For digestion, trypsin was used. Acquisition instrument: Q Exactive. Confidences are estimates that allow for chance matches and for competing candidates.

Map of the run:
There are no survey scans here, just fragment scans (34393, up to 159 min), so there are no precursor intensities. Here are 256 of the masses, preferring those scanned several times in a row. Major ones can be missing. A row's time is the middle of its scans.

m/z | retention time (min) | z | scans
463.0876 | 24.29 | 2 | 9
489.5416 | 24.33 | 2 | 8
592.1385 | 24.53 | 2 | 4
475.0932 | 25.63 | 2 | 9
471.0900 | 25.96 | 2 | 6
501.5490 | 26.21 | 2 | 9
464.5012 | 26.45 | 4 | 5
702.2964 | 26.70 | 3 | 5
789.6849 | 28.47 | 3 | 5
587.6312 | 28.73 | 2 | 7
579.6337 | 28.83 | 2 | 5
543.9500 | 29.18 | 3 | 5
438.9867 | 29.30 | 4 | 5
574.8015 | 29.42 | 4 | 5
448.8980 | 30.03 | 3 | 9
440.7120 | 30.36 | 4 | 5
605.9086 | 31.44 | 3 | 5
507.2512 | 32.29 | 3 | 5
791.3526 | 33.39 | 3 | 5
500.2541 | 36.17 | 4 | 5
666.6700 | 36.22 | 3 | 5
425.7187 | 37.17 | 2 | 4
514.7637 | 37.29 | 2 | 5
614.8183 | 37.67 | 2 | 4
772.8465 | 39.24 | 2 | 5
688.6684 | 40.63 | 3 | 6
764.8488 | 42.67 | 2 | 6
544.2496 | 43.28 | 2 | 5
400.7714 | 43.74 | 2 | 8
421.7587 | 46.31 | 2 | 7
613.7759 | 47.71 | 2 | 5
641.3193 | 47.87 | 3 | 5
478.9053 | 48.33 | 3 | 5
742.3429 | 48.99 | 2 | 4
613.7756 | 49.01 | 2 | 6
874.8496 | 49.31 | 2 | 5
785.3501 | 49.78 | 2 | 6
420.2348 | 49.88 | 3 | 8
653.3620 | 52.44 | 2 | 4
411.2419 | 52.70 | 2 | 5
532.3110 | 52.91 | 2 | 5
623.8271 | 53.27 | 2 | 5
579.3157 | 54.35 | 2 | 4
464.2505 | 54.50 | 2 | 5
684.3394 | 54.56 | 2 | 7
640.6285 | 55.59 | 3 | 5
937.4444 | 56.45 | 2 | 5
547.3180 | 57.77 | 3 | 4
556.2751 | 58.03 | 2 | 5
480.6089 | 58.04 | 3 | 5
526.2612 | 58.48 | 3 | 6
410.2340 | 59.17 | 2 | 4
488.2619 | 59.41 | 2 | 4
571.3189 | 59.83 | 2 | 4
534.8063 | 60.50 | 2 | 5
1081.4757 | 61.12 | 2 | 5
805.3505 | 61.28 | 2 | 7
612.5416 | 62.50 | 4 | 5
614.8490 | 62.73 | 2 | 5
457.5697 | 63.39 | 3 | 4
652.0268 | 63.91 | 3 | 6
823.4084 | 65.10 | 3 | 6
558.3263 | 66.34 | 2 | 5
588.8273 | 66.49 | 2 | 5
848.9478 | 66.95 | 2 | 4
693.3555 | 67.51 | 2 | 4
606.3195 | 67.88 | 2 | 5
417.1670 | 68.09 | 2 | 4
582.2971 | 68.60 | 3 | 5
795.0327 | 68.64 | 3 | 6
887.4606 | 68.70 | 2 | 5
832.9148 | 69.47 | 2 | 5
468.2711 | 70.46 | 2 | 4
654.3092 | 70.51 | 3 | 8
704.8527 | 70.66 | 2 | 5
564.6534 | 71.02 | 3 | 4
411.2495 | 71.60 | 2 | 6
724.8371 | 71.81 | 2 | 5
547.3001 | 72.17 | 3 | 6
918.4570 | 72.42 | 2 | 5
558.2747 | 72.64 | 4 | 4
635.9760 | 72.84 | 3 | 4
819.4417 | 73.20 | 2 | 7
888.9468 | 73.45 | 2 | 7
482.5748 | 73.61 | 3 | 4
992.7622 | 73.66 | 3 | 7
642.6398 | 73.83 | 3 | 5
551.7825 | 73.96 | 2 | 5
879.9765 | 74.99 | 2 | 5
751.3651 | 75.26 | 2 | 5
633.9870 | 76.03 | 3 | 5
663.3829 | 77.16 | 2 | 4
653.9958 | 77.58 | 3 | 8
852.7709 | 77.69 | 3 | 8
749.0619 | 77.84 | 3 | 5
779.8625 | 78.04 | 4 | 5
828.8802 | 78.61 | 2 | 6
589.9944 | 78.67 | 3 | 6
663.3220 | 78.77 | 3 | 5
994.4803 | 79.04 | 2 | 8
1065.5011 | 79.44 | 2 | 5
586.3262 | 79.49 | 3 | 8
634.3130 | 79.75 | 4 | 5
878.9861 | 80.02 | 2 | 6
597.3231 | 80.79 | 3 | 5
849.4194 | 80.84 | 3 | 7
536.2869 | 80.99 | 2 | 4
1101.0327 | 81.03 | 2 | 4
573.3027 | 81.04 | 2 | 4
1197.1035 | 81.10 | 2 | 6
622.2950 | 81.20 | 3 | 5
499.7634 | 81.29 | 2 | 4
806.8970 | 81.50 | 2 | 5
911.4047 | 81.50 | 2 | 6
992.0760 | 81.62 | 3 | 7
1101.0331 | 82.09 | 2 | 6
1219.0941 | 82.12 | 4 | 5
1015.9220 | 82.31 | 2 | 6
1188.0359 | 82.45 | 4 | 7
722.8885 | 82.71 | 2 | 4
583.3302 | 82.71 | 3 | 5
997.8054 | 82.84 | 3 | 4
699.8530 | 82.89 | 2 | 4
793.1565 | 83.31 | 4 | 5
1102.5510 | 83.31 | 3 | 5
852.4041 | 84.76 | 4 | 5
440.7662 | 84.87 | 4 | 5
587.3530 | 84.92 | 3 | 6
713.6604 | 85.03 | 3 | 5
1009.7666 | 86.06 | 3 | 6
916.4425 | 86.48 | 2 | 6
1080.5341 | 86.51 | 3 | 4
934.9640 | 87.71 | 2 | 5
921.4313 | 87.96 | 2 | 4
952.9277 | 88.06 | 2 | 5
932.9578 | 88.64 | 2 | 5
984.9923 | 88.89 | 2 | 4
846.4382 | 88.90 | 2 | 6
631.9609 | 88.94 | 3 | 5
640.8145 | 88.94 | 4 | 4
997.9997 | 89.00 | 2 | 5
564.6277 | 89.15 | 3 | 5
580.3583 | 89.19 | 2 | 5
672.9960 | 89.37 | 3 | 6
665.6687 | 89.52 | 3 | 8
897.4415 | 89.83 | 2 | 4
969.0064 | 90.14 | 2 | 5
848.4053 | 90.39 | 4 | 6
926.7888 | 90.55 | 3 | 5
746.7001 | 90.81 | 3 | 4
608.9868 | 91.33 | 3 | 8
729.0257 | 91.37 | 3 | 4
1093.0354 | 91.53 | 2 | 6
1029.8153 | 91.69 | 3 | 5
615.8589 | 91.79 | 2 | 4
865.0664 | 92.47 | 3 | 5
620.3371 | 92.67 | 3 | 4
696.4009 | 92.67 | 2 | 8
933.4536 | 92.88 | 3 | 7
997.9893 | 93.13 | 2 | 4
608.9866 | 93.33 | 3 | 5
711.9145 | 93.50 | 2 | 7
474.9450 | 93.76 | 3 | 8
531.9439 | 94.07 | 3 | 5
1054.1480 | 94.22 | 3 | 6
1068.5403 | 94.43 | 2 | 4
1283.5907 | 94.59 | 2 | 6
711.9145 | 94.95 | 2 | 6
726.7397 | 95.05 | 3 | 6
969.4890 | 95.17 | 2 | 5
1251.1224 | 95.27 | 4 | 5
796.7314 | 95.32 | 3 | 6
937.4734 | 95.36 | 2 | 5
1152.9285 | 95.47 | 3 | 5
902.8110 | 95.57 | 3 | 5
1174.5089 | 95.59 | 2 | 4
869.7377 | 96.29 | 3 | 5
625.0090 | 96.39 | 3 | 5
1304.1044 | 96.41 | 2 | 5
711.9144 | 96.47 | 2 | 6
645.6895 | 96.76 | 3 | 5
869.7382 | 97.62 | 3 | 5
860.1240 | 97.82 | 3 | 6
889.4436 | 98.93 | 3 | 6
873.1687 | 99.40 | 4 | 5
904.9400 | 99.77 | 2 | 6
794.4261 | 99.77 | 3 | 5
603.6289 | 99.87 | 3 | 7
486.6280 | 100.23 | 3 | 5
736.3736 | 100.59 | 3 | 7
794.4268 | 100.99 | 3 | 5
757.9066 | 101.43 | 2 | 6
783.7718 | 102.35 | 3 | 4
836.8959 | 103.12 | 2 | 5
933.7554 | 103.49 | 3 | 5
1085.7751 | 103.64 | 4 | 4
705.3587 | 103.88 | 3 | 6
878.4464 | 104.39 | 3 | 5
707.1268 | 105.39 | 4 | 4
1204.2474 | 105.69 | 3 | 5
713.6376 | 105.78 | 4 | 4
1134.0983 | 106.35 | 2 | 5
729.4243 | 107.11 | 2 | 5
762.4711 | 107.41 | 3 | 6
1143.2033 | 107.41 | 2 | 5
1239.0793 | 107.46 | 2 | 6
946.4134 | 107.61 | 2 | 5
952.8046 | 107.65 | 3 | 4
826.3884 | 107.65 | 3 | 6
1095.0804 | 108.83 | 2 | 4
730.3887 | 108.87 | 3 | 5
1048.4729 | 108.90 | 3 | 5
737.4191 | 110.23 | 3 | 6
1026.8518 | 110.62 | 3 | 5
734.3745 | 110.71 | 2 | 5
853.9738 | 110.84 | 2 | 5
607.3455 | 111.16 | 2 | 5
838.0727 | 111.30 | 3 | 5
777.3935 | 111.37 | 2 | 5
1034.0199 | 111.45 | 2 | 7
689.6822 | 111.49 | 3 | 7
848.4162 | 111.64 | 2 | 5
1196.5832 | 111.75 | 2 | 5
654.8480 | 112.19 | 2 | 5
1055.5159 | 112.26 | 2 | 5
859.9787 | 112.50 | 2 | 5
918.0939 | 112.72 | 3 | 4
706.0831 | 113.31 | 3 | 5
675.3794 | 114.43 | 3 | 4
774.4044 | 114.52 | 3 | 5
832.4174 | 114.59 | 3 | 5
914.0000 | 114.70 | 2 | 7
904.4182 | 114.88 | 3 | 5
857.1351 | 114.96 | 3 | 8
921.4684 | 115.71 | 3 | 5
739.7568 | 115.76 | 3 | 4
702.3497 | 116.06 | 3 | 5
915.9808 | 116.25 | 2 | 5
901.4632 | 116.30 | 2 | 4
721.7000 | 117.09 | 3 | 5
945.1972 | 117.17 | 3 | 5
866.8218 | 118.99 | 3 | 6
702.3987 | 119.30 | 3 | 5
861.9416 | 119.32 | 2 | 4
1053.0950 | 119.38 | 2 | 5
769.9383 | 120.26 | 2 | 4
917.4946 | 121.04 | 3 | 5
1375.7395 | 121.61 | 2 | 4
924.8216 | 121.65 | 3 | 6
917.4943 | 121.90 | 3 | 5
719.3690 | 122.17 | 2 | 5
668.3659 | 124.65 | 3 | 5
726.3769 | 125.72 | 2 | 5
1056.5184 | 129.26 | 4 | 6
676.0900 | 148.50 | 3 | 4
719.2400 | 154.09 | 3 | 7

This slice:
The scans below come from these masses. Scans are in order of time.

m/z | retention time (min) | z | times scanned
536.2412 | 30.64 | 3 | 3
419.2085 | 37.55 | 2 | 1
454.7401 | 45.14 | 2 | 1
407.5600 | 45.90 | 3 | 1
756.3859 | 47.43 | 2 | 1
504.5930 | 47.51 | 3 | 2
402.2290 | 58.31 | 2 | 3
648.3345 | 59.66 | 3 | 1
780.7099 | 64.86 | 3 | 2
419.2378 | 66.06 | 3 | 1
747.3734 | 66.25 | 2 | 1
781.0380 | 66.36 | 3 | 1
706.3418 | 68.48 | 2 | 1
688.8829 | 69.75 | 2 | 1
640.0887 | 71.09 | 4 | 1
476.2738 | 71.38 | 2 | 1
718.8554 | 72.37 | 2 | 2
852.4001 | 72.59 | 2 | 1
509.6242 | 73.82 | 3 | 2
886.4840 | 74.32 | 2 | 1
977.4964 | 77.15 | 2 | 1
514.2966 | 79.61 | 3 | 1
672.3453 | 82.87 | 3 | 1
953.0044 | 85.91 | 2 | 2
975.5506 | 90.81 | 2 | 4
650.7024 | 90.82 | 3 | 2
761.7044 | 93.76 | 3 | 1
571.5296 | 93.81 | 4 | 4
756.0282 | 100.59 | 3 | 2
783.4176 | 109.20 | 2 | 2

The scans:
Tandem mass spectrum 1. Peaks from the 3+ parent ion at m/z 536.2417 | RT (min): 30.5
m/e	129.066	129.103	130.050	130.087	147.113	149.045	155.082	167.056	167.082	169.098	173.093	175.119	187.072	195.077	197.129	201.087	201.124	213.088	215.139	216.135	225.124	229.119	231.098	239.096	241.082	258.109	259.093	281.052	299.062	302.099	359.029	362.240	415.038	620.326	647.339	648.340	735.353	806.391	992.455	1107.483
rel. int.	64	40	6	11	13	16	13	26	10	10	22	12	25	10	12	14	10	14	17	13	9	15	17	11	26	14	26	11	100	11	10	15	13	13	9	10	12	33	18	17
Assignments: b2 at 129.066, y1-H2O at 129.103, y1-NH3 at 130.087, y1 at 147.113, b3 at 258.109, internal-DGE at 302.099, y3 at 362.240, y5 at 620.326, y6 at 735.353, y7 at 806.391, y9 at 992.455, y10 at 1107.483
Ranked matches:
1) GAEELDGEADEESKK [almost certain, 99%]

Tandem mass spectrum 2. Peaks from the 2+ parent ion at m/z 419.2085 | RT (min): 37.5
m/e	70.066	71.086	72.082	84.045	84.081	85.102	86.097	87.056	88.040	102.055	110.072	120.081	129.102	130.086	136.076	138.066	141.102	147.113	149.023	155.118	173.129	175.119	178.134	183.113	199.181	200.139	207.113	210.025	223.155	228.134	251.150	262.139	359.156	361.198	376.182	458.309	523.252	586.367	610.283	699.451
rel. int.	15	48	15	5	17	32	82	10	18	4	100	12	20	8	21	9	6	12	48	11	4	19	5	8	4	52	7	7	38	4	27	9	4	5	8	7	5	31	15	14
Assignments: immonium K-NH3 at 84.081, immonium L/I at 86.097, a1 at 87.056, immonium D at 88.040, immonium F at 120.081, y1-H2O at 129.102, y1-NH3 at 130.086, y1 at 147.113, a2 at 200.139, b2 at 228.134, y2 at 262.139, y3-NH3 at 359.156, y3 at 376.182, y4 at 523.252, y5 at 610.283
Ranked matches:
1) NISFNDK [highly likely, 95%]

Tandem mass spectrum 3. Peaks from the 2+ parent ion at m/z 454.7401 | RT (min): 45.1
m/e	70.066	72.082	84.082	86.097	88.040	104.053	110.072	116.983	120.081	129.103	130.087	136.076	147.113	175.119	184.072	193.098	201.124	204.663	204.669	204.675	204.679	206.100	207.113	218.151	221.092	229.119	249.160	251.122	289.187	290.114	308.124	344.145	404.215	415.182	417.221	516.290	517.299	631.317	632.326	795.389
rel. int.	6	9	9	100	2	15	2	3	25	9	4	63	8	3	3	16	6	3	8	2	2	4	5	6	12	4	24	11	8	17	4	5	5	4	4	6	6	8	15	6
Assignments: immonium K-NH3 at 84.082, immonium L/I at 86.097, immonium D at 88.040, y1-H2O at 129.103, y1-NH3 at 130.087, immonium Y at 136.076, y1 at 147.113, y2-NH3 at 201.124, y2 at 218.151, internal-DI at 229.119, a2 at 249.160, y3 at 289.187, internal-DID at 344.145, y4 at 404.215, internal-DIDA at 415.182, y5 at 517.299, y6 at 632.326, y7 at 795.389
Ranked matches:
1) LYDIDAAK [almost certain, 99%]

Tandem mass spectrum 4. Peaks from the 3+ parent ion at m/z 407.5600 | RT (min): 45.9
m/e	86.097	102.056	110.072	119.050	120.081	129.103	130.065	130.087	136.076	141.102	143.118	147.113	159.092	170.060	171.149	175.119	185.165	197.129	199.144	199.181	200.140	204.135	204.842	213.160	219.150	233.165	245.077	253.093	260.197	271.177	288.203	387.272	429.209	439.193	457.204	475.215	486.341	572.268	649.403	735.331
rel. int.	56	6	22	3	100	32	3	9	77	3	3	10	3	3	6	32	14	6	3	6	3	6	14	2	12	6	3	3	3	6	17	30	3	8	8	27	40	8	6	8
Assignments: immonium L/I at 86.097, immonium Y at 136.076, internal-VV-CO at 171.149, y1 at 175.119, internal-VL-CO at 185.165, internal-VV at 199.144, internal-VL at 213.160, y2-NH3 at 271.177, y2 at 288.203, y3 at 387.272, b5-H2O at 457.204, b5 at 475.215, y4 at 486.341, b6 at 572.268, y5 at 649.403, b7 at 735.331
Ranked matches:
1) KGSSDPYVVLR [almost certain, 99%]

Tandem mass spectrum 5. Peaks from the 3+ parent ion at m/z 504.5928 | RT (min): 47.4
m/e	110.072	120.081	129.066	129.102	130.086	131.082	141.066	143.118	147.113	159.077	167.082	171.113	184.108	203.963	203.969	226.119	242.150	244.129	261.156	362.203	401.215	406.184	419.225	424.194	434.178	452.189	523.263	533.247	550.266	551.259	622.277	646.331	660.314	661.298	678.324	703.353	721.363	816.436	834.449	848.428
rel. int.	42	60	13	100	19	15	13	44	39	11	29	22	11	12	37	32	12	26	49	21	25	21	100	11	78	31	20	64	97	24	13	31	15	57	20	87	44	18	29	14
Assignments: immonium H at 110.072, y1-H2O at 129.102, y1-NH3 at 130.086, y2(2+) at 131.082, internal-IG-CO at 143.118, y1 at 147.113, a2 at 159.077, internal-IG at 171.113, internal-LQ at 242.150, y2-NH3 at 244.129, y2 at 261.156, y3 at 362.203, y4-H2O at 401.215, y4 at 419.225, a4 at 424.194, b4-H2O at 434.178, b4 at 452.189, a5 at 523.263, b5-H2O at 533.247, y5 at 550.266, b5 at 551.259, b6-H2O at 646.331, y6-H2O at 660.314, y6-NH3 at 661.298, y6 at 678.324, b7-H2O at 703.353, b7 at 721.363, b8-H2O at 816.436, b8 at 834.449, y8 at 848.428
Ranked matches:
1) EGQHVIGLQMGTNK [almost certain, 99%]

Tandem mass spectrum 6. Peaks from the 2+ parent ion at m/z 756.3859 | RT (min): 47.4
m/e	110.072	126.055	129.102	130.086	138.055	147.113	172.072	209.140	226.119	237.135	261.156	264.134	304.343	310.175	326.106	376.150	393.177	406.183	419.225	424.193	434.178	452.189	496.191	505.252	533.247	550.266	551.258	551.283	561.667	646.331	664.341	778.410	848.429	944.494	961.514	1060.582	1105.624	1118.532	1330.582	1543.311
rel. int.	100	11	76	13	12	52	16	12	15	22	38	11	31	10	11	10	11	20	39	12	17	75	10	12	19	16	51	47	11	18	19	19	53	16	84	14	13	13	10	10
Same neutral mass as scan 5, in a different charge state and at about the same time. Shared peaks include scan 5's b4, b5, y1, y2, y4, y5 and y8.
Assignments: immonium H at 110.072, y1-H2O at 129.102, y1-NH3 at 130.086, y1 at 147.113, internal-HV-CO at 209.140, internal-HV at 237.135, y2 at 261.156, y4 at 419.225, a4 at 424.193, b4-H2O at 434.178, b4 at 452.189, b5-H2O at 533.247, y5 at 550.266, b5 at 551.258, b6-H2O at 646.331, b6 at 664.341, y8 at 848.429, b9-H2O at 944.494, y9 at 961.514, y10 at 1060.582
Ranked matches:
1) EGQHVIGLQMGTNK [almost certain, 99%]

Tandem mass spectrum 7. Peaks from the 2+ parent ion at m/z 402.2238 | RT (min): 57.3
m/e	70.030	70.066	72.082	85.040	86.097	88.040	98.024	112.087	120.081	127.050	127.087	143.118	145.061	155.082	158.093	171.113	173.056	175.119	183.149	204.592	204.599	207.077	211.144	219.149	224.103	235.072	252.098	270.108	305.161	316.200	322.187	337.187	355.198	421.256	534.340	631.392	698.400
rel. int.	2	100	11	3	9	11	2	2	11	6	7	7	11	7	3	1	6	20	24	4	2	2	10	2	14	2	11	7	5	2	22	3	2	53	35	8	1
Assignments: immonium P at 70.066, immonium V at 72.082, immonium L/I at 86.097, a1 at 88.040, immonium R-NH3 at 112.087, immonium F at 120.081, internal-GP-CO at 127.087, a2 at 145.061, internal-GP at 155.082, y1-NH3 at 158.093, b2 at 173.056, y1 at 175.119, internal-PL-CO at 183.149, internal-PL at 211.144, b3-H2O at 252.098, b3 at 270.108, y2-NH3 at 305.161, y5(2+) at 316.200, y2 at 322.187, y3 at 421.256, y4 at 534.340, y5 at 631.392
Ranked matches:
1) DGPLVFR [almost certain, 99%]

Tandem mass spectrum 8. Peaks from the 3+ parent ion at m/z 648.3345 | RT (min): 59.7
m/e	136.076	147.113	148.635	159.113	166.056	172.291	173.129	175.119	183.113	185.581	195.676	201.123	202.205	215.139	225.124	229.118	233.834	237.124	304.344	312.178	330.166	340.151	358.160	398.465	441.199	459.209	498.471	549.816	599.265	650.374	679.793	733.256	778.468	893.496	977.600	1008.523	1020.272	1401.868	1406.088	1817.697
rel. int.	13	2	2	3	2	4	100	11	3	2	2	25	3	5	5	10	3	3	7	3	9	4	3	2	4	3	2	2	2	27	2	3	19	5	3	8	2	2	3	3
Assignments: immonium Y at 136.076, a2 at 173.129, y1 at 175.119, b2-H2O at 183.113, b2 at 201.123, internal-VE at 229.118, y2 at 312.178, b3 at 330.166, internal-ELD-H2O at 340.151, internal-ELD at 358.160, internal-ELDT at 459.209, y5 at 650.374, y6 at 778.468, y7 at 893.496, y8 at 1008.523
Ranked matches:
1) TVELDTYLDDKPIQHR [almost certain, 99%]

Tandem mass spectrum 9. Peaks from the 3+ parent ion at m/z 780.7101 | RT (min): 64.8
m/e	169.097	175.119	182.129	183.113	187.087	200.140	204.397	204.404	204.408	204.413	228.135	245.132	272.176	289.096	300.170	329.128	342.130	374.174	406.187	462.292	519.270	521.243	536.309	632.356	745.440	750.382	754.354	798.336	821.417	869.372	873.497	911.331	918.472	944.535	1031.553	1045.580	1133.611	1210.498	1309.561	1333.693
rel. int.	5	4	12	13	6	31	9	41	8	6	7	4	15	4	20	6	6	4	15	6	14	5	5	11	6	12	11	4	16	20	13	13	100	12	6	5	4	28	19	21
Assignments: internal-AP at 169.097, a2 at 272.176, internal-C(+57.02)Q at 289.096, b2 at 300.170, internal-PAC(+57.02) at 329.128, internal-PED at 342.130, y4 at 462.292, y6 at 750.382, b6 at 798.336, y7 at 821.417, b7 at 869.372, y8 at 918.472, y9 at 1031.553, b10 at 1210.498, b11 at 1309.561
Ranked matches:
1) LWC(+57.02)NSHAPEDVLPAC(+57.02)QTTLK [highly likely, 90%]

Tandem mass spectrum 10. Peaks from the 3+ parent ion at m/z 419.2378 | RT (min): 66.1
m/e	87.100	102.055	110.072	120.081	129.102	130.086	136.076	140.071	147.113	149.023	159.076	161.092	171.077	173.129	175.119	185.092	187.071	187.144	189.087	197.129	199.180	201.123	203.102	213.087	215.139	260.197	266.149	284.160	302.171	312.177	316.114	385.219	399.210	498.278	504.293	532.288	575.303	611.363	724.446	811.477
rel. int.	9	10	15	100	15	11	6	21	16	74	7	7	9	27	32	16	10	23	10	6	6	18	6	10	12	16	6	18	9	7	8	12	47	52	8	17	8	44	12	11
Assignments: a1 at 102.055, immonium H at 110.072, y1 at 175.119, a2 at 203.102, b2-H2O at 213.087, internal-LTS-H2O at 284.160, internal-LTS at 302.171, y2 at 312.177, y3 at 399.210, y4 at 498.278, b10-H2O(2+) at 532.288, y5 at 611.363, y6 at 724.446, y7 at 811.477
Ranked matches:
1) ETLTSLLVSHR [almost certain, 99%]

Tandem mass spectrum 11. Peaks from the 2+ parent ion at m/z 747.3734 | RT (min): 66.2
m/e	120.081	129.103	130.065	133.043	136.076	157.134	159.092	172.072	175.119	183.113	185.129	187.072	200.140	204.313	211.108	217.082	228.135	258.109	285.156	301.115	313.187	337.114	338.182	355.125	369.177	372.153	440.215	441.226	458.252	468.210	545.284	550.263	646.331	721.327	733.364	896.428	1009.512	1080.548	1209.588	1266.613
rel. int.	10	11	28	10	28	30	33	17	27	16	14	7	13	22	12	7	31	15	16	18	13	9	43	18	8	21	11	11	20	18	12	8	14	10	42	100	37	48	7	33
Assignments: immonium Y at 136.076, internal-AI-CO at 157.134, immonium W at 159.092, internal-NG at 172.072, y1 at 175.119, internal-AI at 185.129, internal-GE at 187.072, a2 at 200.140, b2-NH3 at 211.108, b2 at 228.135, internal-GEA at 258.109, b3 at 285.156, internal-NGE at 301.115, internal-NGEA at 372.153, y3-NH3 at 441.226, y3 at 458.252, b5-NH3 at 468.210, y4 at 545.284, y5 at 646.331, y6 at 733.364, y7 at 896.428, y8 at 1009.512, y9 at 1080.548, y10 at 1209.588, y11 at 1266.613
Ranked matches:
1) INGEAIYSTSPWR [almost certain, 99%]

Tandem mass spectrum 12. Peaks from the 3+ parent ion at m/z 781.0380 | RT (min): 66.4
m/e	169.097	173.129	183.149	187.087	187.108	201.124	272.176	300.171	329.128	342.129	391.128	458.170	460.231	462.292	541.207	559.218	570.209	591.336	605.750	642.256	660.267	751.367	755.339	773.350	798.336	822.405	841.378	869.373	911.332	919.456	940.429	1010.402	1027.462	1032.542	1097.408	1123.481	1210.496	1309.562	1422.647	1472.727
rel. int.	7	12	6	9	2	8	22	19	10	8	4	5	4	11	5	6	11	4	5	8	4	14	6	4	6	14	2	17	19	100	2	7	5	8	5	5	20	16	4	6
Relative to scan 9, this peptide measures about 0.98 Da heavier. Recurring here: scan 9's b2, b6, b7, b10, b11 and y4. Shifted by that mass: scan 9's y6 to 751.367, y7 to 822.405, y8 to 919.456, y9 to 1032.542.
Assignments: internal-AP at 169.097, a2 at 272.176, b2 at 300.171, internal-PAC(+57.02) at 329.128, internal-PED at 342.129, internal-C(+57.02)Q(+0.98)T at 391.128, internal-PAC(+57.02)Q(+0.98) at 458.170, y8(2+) at 460.231, y4 at 462.292, internal-PAC(+57.02)Q(+0.98)T at 559.218, y5 at 591.336, b10(2+) at 605.750, internal-PAC(+57.02)Q(+0.98)TT at 660.267, y6 at 751.367, b6 at 798.336, y7 at 822.405, a7 at 841.378, b7 at 869.373, y8 at 919.456, y9 at 1032.542, b10 at 1210.496, b11 at 1309.562, b12 at 1422.647, y13 at 1472.727
Ranked matches:
1) LWC(+57.02)NSHAPEDVLPAC(+57.02)Q(+0.98)TTLK [almost certain, 99%]

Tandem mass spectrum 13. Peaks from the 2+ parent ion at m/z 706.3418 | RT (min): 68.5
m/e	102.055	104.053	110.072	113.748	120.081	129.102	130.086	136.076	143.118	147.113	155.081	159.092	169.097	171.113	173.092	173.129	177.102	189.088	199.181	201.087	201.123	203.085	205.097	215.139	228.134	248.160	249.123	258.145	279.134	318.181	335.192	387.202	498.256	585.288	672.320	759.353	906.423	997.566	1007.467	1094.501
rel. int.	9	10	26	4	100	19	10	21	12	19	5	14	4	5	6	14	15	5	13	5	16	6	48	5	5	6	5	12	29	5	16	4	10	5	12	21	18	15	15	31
Assignments: immonium F at 120.081, y1-H2O at 129.102, y1-NH3 at 130.086, immonium Y at 136.076, internal-GL-CO at 143.118, y1 at 147.113, internal-GL at 171.113, internal-LS-CO at 173.129, a2 at 177.102, internal-ST at 189.088, internal-LS at 201.123, b2 at 205.097, y2 at 248.160, internal-TF at 249.123, internal-GLS at 258.145, b3 at 318.181, y3 at 335.192, b4-H2O at 387.202, y4 at 498.256, y5 at 585.288, y6 at 672.320, y7 at 759.353, y8 at 906.423, y9 at 1007.467, y10 at 1094.501
Ranked matches:
1) FGLSTFSSSYSTK [almost certain, 99%]

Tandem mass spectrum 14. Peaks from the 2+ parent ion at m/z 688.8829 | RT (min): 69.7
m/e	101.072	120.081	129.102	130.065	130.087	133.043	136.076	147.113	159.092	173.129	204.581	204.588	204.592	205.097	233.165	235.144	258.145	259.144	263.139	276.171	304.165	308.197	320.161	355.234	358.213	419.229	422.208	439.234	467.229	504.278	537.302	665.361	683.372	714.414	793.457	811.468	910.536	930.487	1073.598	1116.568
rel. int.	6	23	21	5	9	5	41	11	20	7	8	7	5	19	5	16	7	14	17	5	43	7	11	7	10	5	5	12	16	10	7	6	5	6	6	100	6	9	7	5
Assignments: immonium Q at 101.072, immonium F at 120.081, y1-H2O at 129.102, y1-NH3 at 130.087, immonium Y at 136.076, y1 at 147.113, b2 at 205.097, internal-VY-CO at 235.144, y2-NH3 at 258.145, internal-VY at 263.139, a3 at 276.171, b3 at 304.165, internal-PPI at 308.197, internal-GVY at 320.161, internal-GVYV at 419.229, a4 at 439.234, b4 at 467.229, y5 at 504.278, y10(2+) at 537.302, y7 at 714.414, y8-H2O at 793.457, y8 at 811.468, y9 at 910.536, y10 at 1073.598
Ranked matches:
1) FGVYVPPISAAQK [almost certain, 99%]

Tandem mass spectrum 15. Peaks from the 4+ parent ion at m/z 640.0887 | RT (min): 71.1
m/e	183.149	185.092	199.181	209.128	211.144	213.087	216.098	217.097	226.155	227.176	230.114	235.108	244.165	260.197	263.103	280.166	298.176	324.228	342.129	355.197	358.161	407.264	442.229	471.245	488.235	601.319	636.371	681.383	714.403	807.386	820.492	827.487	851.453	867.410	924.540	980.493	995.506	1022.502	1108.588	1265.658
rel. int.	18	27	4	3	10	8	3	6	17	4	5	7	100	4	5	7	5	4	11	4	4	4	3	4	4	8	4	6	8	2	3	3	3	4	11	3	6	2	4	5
Assignments: internal-PL-CO at 183.149, b2 at 185.092, internal-LL-CO at 199.181, internal-PL at 211.144, internal-PD at 213.087, y2-H2O at 226.155, internal-LL at 227.176, y2 at 244.165, b3-H2O at 280.166, b3 at 298.176, internal-PLL at 324.228, internal-PDE at 342.129, b4 at 355.197, internal-LED at 358.161, b5 at 442.229, internal-LLED at 471.245, y4 at 488.235, y5 at 601.319, internal-PLLLED at 681.383, y6 at 714.403, y7 at 827.487, y8 at 924.540, y11 at 1265.658
Ranked matches:
1) SPLGSPDRPWAKPDEPLLLEDPK [almost certain, 99%]

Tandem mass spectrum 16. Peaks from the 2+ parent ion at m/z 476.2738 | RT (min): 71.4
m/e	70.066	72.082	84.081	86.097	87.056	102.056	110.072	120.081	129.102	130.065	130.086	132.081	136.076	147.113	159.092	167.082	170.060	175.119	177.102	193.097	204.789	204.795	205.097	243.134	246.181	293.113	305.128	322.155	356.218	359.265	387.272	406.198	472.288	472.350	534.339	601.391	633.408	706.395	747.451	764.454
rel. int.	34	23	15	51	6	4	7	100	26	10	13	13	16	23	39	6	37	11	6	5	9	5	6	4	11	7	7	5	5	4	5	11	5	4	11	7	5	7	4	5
Assignments: immonium V at 72.082, immonium L/I at 86.097, immonium N at 87.056, immonium F at 120.081, y1 at 175.119, a2 at 177.102, b2 at 205.097, y3 at 387.272, y4 at 534.339, y5 at 633.408, y6 at 747.451
Ranked matches:
1) FGNVFVIR [highly likely, 90%]
Apparently also in the isolation window: WYELIVK/2 at m/z 475.77, with y1 at 147.113, y2 at 246.181, y3 at 359.265, y4 at 472.350, y5 at 601.391, y6 at 764.454

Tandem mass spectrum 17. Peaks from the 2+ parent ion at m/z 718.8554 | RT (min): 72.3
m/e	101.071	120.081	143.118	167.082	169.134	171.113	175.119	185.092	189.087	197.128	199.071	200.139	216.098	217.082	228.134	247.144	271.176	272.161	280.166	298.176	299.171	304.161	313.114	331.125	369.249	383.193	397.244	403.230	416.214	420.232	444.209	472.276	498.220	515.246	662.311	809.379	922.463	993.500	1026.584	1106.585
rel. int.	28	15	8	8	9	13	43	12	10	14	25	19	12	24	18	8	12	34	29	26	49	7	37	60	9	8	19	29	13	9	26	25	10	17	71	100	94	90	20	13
Assignments: immonium F at 120.081, y1 at 175.119, a2 at 189.087, b2-H2O at 199.071, internal-NL-CO at 200.139, internal-TN at 216.098, b2 at 217.082, internal-NL at 228.134, internal-NLA at 299.171, y2 at 304.161, b3-H2O at 313.114, b3 at 331.125, y3 at 403.230, a4 at 416.214, b4 at 444.209, b5-NH3 at 498.220, b5 at 515.246, y6 at 662.311, y7 at 809.379, y8 at 922.463, y9 at 993.500, y10 at 1106.585
Ranked matches:
1) DTNLALFGSDVER [almost certain, 99%]

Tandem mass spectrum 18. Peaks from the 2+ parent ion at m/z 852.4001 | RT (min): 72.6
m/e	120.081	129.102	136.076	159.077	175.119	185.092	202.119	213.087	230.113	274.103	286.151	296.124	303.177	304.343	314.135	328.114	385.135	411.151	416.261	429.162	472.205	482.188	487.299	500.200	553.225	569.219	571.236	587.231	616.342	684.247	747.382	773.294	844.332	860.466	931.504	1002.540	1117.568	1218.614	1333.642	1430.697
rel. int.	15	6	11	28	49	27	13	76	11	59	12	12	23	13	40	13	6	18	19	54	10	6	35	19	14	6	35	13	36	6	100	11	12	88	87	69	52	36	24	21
Assignments: b2 at 159.077, y1 at 175.119, internal-DP-CO at 185.092, internal-DP at 213.087, b3 at 274.103, y2-NH3 at 286.151, internal-PDT-H2O at 296.124, y2 at 303.177, internal-PDT at 314.135, internal-DPD at 328.114, internal-GDPD at 385.135, y3 at 416.261, internal-DPDT at 429.162, y4 at 487.299, internal-PDTDA at 500.200, b6-H2O at 569.219, internal-PDTDAA at 571.236, b6 at 587.231, y5 at 616.342, b7-H2O at 684.247, y6 at 747.382, b8 at 773.294, b9 at 844.332, y7 at 860.466, y8 at 931.504, y9 at 1002.540, y10 at 1117.568, y11 at 1218.614, y12 at 1333.642, y13 at 1430.697
Ranked matches:
1) TGDPDTDAAIMEAIQR [almost certain, 99%]

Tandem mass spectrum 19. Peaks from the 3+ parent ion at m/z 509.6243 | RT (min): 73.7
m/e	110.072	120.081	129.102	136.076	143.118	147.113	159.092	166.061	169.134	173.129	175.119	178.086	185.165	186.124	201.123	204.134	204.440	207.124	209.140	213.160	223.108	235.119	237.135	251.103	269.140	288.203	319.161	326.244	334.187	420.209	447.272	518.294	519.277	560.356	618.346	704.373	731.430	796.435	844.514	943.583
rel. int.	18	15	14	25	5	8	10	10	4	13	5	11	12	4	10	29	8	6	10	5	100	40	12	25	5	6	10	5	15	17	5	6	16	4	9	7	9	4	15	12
Assignments: immonium H at 110.072, y1-H2O at 129.102, immonium Y at 136.076, y1 at 147.113, internal-VT-CO at 173.129, internal-VL-CO at 185.165, y2-H2O at 186.124, internal-VT at 201.123, y2 at 204.134, internal-PH-CO at 207.124, internal-HV-CO at 209.140, internal-VL at 213.160, a2 at 223.108, internal-PH at 235.119, internal-HV at 237.135, b2 at 251.103, y3 at 319.161, internal-VLL at 326.244, internal-VPH at 334.187, y4 at 420.209, internal-PHVL at 447.272, y5 at 519.277, internal-PHVLL at 560.356, y6 at 618.346, y7 at 731.430, b7 at 796.435, y8 at 844.514, y9 at 943.583
Ranked matches:
1) SYVPHVLLVVTDGK [almost certain, 99%]

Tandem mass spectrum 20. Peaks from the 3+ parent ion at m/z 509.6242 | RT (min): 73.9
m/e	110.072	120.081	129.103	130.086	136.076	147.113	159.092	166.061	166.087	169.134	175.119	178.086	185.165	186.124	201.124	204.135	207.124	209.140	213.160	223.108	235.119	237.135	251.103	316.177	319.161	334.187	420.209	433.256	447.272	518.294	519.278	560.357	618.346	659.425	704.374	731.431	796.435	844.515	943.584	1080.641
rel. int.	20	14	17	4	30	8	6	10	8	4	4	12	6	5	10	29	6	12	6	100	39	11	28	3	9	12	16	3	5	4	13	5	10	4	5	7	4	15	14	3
Same precursor as scan 19 and at about the same time. Shared peaks include scan 19's y2, y3, y4, y5, y6, y7, y8 and y9.
Assignments: immonium H at 110.072, y1-H2O at 129.103, y1-NH3 at 130.086, immonium Y at 136.076, y1 at 147.113, internal-VL-CO at 185.165, y2-H2O at 186.124, internal-VT at 201.124, y2 at 204.135, internal-PH-CO at 207.124, internal-HV-CO at 209.140, internal-VL at 213.160, a2 at 223.108, internal-PH at 235.119, internal-HV at 237.135, b2 at 251.103, y3 at 319.161, internal-VPH at 334.187, y4 at 420.209, internal-VPHV at 433.256, internal-PHVL at 447.272, y5 at 519.278, internal-PHVLL at 560.357, y6 at 618.346, internal-PHVLLV at 659.425, y7 at 731.431, b7 at 796.435, y8 at 844.515, y9 at 943.584, y10 at 1080.641
Ranked matches:
1) SYVPHVLLVVTDGK [almost certain, 99%]

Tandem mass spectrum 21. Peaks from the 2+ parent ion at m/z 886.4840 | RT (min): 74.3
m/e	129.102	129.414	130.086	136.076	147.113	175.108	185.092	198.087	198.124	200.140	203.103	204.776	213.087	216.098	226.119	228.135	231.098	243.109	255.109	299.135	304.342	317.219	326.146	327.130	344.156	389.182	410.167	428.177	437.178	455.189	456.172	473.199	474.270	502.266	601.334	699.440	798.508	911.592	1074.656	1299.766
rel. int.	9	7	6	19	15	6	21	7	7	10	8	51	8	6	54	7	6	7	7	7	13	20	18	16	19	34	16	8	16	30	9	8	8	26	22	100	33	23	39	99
Assignments: y1-H2O at 129.102, y1-NH3 at 130.086, immonium Y at 136.076, y1 at 147.113, internal-NT-H2O at 198.087, internal-PQ-CO at 198.124, internal-TE-CO at 203.103, internal-TE-H2O at 213.087, internal-NT at 216.098, internal-PQ at 226.119, internal-TE at 231.098, b3 at 243.109, y3 at 317.219, b4-H2O at 326.146, b4-NH3 at 327.130, b4 at 344.156, internal-PQY at 389.182, b5-H2O at 455.189, b5-NH3 at 456.172, b5 at 473.199, internal-PQYI at 502.266, internal-PQYIV at 601.334, y7 at 699.440, y8 at 798.508, y9 at 911.592, y10 at 1074.656, y12 at 1299.766
Ranked matches:
1) AGNTEPQYIVPTAIGIK [almost certain, 99%]

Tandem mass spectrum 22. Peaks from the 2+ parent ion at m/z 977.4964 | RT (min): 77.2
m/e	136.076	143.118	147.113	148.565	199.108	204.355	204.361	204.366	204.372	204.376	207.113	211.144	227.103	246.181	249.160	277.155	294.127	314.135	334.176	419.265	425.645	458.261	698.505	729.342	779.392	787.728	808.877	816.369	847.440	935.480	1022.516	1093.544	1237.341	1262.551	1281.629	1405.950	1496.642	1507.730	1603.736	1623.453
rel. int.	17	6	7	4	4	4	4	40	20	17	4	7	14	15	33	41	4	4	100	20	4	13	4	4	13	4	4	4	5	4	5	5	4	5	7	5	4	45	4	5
Assignments: immonium Y at 136.076, y1 at 147.113, internal-PE-CO at 199.108, internal-IP at 211.144, internal-PE at 227.103, y2 at 246.181, a2 at 249.160, b2 at 277.155, internal-PES at 314.135, b3 at 334.176, y4 at 458.261, y7 at 779.392, y9 at 935.480, y10 at 1022.516, y11 at 1093.544, y13 at 1281.629, y15 at 1507.730
Ranked matches:
1) LYGIPESTASGVSSFPDVK [almost certain, 99%]

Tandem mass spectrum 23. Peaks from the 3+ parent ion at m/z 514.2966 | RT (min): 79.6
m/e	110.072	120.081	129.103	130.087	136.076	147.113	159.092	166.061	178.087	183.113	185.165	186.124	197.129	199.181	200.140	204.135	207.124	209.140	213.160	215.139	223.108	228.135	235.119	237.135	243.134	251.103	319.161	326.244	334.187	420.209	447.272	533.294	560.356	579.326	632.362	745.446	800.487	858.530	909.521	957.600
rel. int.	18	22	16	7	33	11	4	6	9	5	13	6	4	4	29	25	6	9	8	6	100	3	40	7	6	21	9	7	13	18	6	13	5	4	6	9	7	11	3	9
Assignments: none made
Ranked matches: unassigned

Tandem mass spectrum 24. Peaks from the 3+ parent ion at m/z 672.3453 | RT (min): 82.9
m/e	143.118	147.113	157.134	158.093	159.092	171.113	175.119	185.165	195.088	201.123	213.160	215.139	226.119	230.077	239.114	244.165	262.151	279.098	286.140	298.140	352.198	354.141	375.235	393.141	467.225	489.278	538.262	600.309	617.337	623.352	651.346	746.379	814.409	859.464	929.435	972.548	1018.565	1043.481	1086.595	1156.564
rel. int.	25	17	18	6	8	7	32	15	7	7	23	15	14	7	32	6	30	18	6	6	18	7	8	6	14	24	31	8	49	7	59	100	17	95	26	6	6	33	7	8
Assignments: y1-NH3 at 158.093, y1 at 175.119, internal-LS at 201.123, internal-DN at 230.077, b2 at 239.114, y2 at 262.151, internal-YD at 279.098, b3 at 352.198, y3 at 375.235, internal-YDN at 393.141, b4 at 467.225, y4 at 489.278, b5 at 538.262, y5-NH3 at 600.309, y5 at 617.337, a6 at 623.352, b6 at 651.346, y6 at 746.379, b7 at 814.409, y7 at 859.464, b8 at 929.435, y8 at 972.548, b9 at 1043.481, y9 at 1086.595, b10 at 1156.564
Ranked matches:
1) THLDALYDNLLEQNLSR [almost certain, 99%]

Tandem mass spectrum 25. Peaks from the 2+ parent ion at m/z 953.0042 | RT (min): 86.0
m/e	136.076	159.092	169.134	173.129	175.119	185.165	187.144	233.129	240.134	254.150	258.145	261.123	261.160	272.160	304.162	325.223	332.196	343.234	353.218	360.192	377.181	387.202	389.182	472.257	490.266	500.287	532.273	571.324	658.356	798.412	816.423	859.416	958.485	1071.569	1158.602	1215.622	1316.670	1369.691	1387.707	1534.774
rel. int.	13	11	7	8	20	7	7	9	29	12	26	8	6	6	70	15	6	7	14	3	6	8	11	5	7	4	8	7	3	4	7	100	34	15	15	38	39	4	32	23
Assignments: y1 at 175.119, b3-H2O at 240.134, internal-GTI-H2O at 254.150, b3 at 258.145, internal-IF at 261.160, internal-GTI at 272.160, y2 at 304.162, internal-IFA at 332.196, b4-H2O at 353.218, internal-FATG at 377.181, b5-H2O at 500.287, y4 at 532.273, b6-H2O at 571.324, b9-H2O at 816.423, y8 at 958.485, y9 at 1071.569, y10 at 1158.602, y11 at 1215.622, y12 at 1316.670, y13-H2O at 1369.691, y13 at 1387.707, y14 at 1534.774
Ranked matches:
1) VGTIFATGSLIP(+15.99)AELDER [more likely than not, 70%]
2) other [less likely, 30%]

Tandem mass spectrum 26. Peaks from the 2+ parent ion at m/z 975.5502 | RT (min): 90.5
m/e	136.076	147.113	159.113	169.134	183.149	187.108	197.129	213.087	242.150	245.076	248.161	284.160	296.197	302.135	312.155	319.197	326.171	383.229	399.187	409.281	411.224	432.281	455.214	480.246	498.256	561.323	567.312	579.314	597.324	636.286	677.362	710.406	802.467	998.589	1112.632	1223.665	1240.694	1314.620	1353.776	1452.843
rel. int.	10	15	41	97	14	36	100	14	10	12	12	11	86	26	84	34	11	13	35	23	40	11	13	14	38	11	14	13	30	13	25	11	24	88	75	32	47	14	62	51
Assignments: y1 at 147.113, a2 at 159.113, internal-PV-CO at 169.134, b2 at 187.108, internal-PV at 197.129, internal-DP at 213.087, internal-LQ at 242.150, y2 at 248.161, internal-PVV at 296.197, b3 at 302.135, internal-VDP at 312.155, y3 at 319.197, b4 at 399.187, internal-PVVL at 409.281, internal-VDPV at 411.224, y4 at 432.281, b5-H2O at 480.246, b5 at 498.256, y5 at 561.323, internal-PVLQE at 567.312, b6-H2O at 579.314, b6 at 597.324, b7 at 710.406, y7 at 802.467, y9 at 998.589, y10 at 1112.632, y11-NH3 at 1223.665, y11 at 1240.694, y12 at 1353.776, y13 at 1452.843
Ranked matches:
1) SVDPVVLQNPVLQEIATK [almost certain, 99%]

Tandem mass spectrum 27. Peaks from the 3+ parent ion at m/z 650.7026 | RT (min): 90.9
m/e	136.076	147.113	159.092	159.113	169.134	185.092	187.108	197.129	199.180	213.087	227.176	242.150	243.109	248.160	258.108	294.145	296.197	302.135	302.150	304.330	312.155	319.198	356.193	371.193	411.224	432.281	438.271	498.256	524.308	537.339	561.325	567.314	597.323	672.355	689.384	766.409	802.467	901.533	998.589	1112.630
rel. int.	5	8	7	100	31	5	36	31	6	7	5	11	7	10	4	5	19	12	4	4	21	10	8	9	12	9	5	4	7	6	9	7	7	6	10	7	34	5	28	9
Same neutral mass as scan 26, in a different charge state and at about the same time. The peaks in common include scan 26's y1, y2, y3, y4, y5, y7, y9 and y10.
Assignments: y1 at 147.113, a2 at 159.113, internal-PV-CO at 169.134, internal-DP-CO at 185.092, b2 at 187.108, internal-PV at 197.129, internal-DP at 213.087, internal-LQ at 242.150, internal-QN at 243.109, y2 at 248.160, internal-QE at 258.108, internal-PVV at 296.197, b3 at 302.135, internal-VDP at 312.155, y3 at 319.198, internal-LQN at 356.193, internal-LQE at 371.193, internal-VDPV at 411.224, y4 at 432.281, internal-PVLQ at 438.271, b5 at 498.256, internal-PVVLQ at 537.339, y5 at 561.325, internal-PVLQE at 567.314, b6 at 597.323, y6-NH3 at 672.355, y6 at 689.384, y7 at 802.467, y8 at 901.533, y9 at 998.589, y10 at 1112.630
Ranked matches:
1) SVDPVVLQNPVLQEIATK [almost certain, 99%]

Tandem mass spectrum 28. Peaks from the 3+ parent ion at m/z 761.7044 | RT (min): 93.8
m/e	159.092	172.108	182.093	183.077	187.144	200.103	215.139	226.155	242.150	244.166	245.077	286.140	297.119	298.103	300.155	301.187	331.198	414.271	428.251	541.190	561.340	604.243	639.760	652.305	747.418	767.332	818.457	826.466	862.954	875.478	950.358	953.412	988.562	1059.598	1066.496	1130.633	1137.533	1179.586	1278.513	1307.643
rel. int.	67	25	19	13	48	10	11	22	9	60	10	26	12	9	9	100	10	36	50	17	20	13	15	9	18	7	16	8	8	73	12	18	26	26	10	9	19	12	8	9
Assignments: immonium W at 159.092, a2 at 172.108, b2-H2O at 182.093, b2-NH3 at 183.077, b2 at 200.103, y2-H2O at 226.155, internal-ALG at 242.150, y2 at 244.166, internal-DE at 245.077, b3-H2O at 297.119, b3-NH3 at 298.103, y3 at 301.187, y4 at 414.271, b5-H2O at 541.190, y5 at 561.340, b10-NH3(2+) at 604.243, b11-NH3(2+) at 639.760, y6 at 747.418, y7 at 818.457, y15(2+) at 862.954, y8 at 875.478, b8-NH3 at 950.358, y9 at 988.562, y10 at 1059.598, y11 at 1130.633, b11-NH3 at 1278.513
Ranked matches:
1) QADEDHDRWAALGAWFLGPK [almost certain, 99%]

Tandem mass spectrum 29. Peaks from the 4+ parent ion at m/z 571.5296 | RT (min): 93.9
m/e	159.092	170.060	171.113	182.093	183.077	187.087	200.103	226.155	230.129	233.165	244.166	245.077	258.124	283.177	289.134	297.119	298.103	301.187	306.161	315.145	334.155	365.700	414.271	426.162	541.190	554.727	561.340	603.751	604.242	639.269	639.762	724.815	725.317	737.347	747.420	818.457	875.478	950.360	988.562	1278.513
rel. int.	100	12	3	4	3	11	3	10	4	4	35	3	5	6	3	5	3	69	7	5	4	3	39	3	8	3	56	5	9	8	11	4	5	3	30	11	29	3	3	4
Same neutral mass as scan 28, in a different charge state and at about the same time. Shared peaks include scan 28's y2, y3, y4, y5, y6, y7, y8 and y9.
Assignments: immonium W at 159.092, internal-LG at 171.113, b2-H2O at 182.093, b2-NH3 at 183.077, b2 at 200.103, y2-H2O at 226.155, internal-WA-CO at 230.129, y2 at 244.166, internal-DE at 245.077, internal-WA at 258.124, y3-H2O at 283.177, b3-H2O at 297.119, b3-NH3 at 298.103, y3 at 301.187, internal-WF-CO at 306.161, internal-GAW at 315.145, internal-WF at 334.155, y6-NH3(2+) at 365.700, y4 at 414.271, b4-H2O at 426.162, b5-H2O at 541.190, y5 at 561.340, b10-H2O(2+) at 603.751, b10-NH3(2+) at 604.242, b11-H2O(2+) at 639.269, b11-NH3(2+) at 639.762, b13-NH3(2+) at 724.815, b13-NH3(2+) 13C at 725.317, y6 at 747.420, y7 at 818.457, y8 at 875.478, b8-NH3 at 950.360, y9 at 988.562, b11-NH3 at 1278.513
Ranked matches:
1) QADEDHDRWAALGAWFLGPK [highly likely, 90%]

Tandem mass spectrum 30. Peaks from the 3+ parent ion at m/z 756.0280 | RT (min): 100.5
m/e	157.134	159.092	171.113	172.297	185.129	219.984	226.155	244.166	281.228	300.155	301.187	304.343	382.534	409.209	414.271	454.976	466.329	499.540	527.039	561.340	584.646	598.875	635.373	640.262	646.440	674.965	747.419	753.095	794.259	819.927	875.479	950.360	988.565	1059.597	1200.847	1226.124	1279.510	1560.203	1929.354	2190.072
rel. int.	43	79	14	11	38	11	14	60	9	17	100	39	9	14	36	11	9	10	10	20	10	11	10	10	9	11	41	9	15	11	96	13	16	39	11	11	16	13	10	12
Compared with scan 29, this peptide measures about 17.03 Da lighter. Recurring here: scan 29's y2, y3, y4, y5, y6, y8 and y9.
Assignments: internal-AL-CO at 157.134, immonium W at 159.092, internal-LG at 171.113, internal-AL at 185.129, y2-H2O at 226.155, y2 at 244.166, y3 at 301.187, y4 at 414.271, y5 at 561.340, y6 at 747.419, b7 at 794.259, y8 at 875.479, b8 at 950.360, y9 at 988.565, y10 at 1059.597
Ranked matches:
1) (-17.03)-QADEDHDRWAALGAWFLGPK [almost certain, 99%]

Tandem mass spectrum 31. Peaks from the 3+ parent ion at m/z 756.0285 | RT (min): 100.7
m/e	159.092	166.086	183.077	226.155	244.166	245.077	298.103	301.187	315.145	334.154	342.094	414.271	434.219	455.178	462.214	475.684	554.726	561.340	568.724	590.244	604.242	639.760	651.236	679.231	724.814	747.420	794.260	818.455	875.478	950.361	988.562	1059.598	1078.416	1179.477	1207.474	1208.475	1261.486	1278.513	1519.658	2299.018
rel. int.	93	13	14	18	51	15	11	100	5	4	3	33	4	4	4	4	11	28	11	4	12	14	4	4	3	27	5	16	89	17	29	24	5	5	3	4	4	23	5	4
The same precursor as scan 30 and at about the same time. Shared peaks include that scan's y2, y3, y4, y5, y6, y8, y9 and y10.
Assignments: immonium W at 159.092, b2 at 183.077, y2-H2O at 226.155, y2 at 244.166, internal-DE at 245.077, b3 at 298.103, y3 at 301.187, internal-GAW at 315.145, internal-WF at 334.154, y4 at 414.271, internal-GAWF at 462.214, b8(2+) at 475.684, y5 at 561.340, b9(2+) at 568.724, b10(2+) at 604.242, b11(2+) at 639.760, a6 at 651.236, b6 at 679.231, b13(2+) at 724.814, y6 at 747.420, b7 at 794.260, y7 at 818.455, y8 at 875.478, b8 at 950.361, y9 at 988.562, y10 at 1059.598, a10 at 1179.477, b10 at 1207.474, b10 13C at 1208.475, b11-NH3 at 1261.486, b11 at 1278.513, b14 at 1519.658
Ranked matches:
1) (-17.03)-QADEDHDRWAALGAWFLGPK [almost certain, 99%]

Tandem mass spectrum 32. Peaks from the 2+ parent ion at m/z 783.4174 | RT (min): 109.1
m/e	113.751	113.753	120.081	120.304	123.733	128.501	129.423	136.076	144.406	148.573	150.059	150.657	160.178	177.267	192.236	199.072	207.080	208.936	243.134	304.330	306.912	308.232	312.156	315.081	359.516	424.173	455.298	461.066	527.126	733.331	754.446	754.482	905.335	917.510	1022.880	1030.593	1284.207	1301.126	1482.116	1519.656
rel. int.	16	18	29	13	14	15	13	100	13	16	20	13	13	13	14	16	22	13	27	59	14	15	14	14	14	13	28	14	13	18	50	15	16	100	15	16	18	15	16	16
Assignments: immonium Y at 136.076, y1 at 150.059, y2 at 207.080, b5 at 455.298, b8 at 754.446, b9 at 917.510, b10 at 1030.593
Ranked matches:
1) KGVAVIADYLESLGM [highly likely, 90%]

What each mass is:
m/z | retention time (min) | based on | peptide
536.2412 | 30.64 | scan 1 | GAEELDGEADEESKK
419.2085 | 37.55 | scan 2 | NISFNDK
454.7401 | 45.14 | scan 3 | LYDIDAAK
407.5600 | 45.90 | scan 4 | KGSSDPYVVLR
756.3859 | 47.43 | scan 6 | EGQHVIGLQMGTNK
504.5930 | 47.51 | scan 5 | EGQHVIGLQMGTNK
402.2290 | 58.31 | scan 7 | DGPLVFR
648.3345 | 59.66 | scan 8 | TVELDTYLDDKPIQHR
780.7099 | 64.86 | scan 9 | LWC(+57.02)NSHAPEDVLPAC(+57.02)QTTLK
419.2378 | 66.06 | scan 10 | ETLTSLLVSHR
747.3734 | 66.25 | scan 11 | INGEAIYSTSPWR
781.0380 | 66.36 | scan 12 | LWC(+57.02)NSHAPEDVLPAC(+57.02)Q(+0.98)TTLK
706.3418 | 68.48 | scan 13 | FGLSTFSSSYSTK
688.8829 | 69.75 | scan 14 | FGVYVPPISAAQK
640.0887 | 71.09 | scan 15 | SPLGSPDRPWAKPDEPLLLEDPK
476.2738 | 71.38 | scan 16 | FGNVFVIR
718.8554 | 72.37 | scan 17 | DTNLALFGSDVER
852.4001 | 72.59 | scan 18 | TGDPDTDAAIMEAIQR
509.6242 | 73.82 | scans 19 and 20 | SYVPHVLLVVTDGK
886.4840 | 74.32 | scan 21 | AGNTEPQYIVPTAIGIK
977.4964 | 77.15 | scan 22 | LYGIPESTASGVSSFPDVK
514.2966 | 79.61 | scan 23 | no label
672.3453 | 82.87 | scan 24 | THLDALYDNLLEQNLSR
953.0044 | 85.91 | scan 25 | VGTIFATGSLIP(+15.99)AELDER (uncertain)
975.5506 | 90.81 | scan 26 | SVDPVVLQNPVLQEIATK
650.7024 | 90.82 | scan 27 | SVDPVVLQNPVLQEIATK
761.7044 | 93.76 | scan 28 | QADEDHDRWAALGAWFLGPK
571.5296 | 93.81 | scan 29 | QADEDHDRWAALGAWFLGPK
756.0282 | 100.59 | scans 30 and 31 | (-17.03)-QADEDHDRWAALGAWFLGPK
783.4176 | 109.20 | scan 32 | KGVAVIADYLESLGM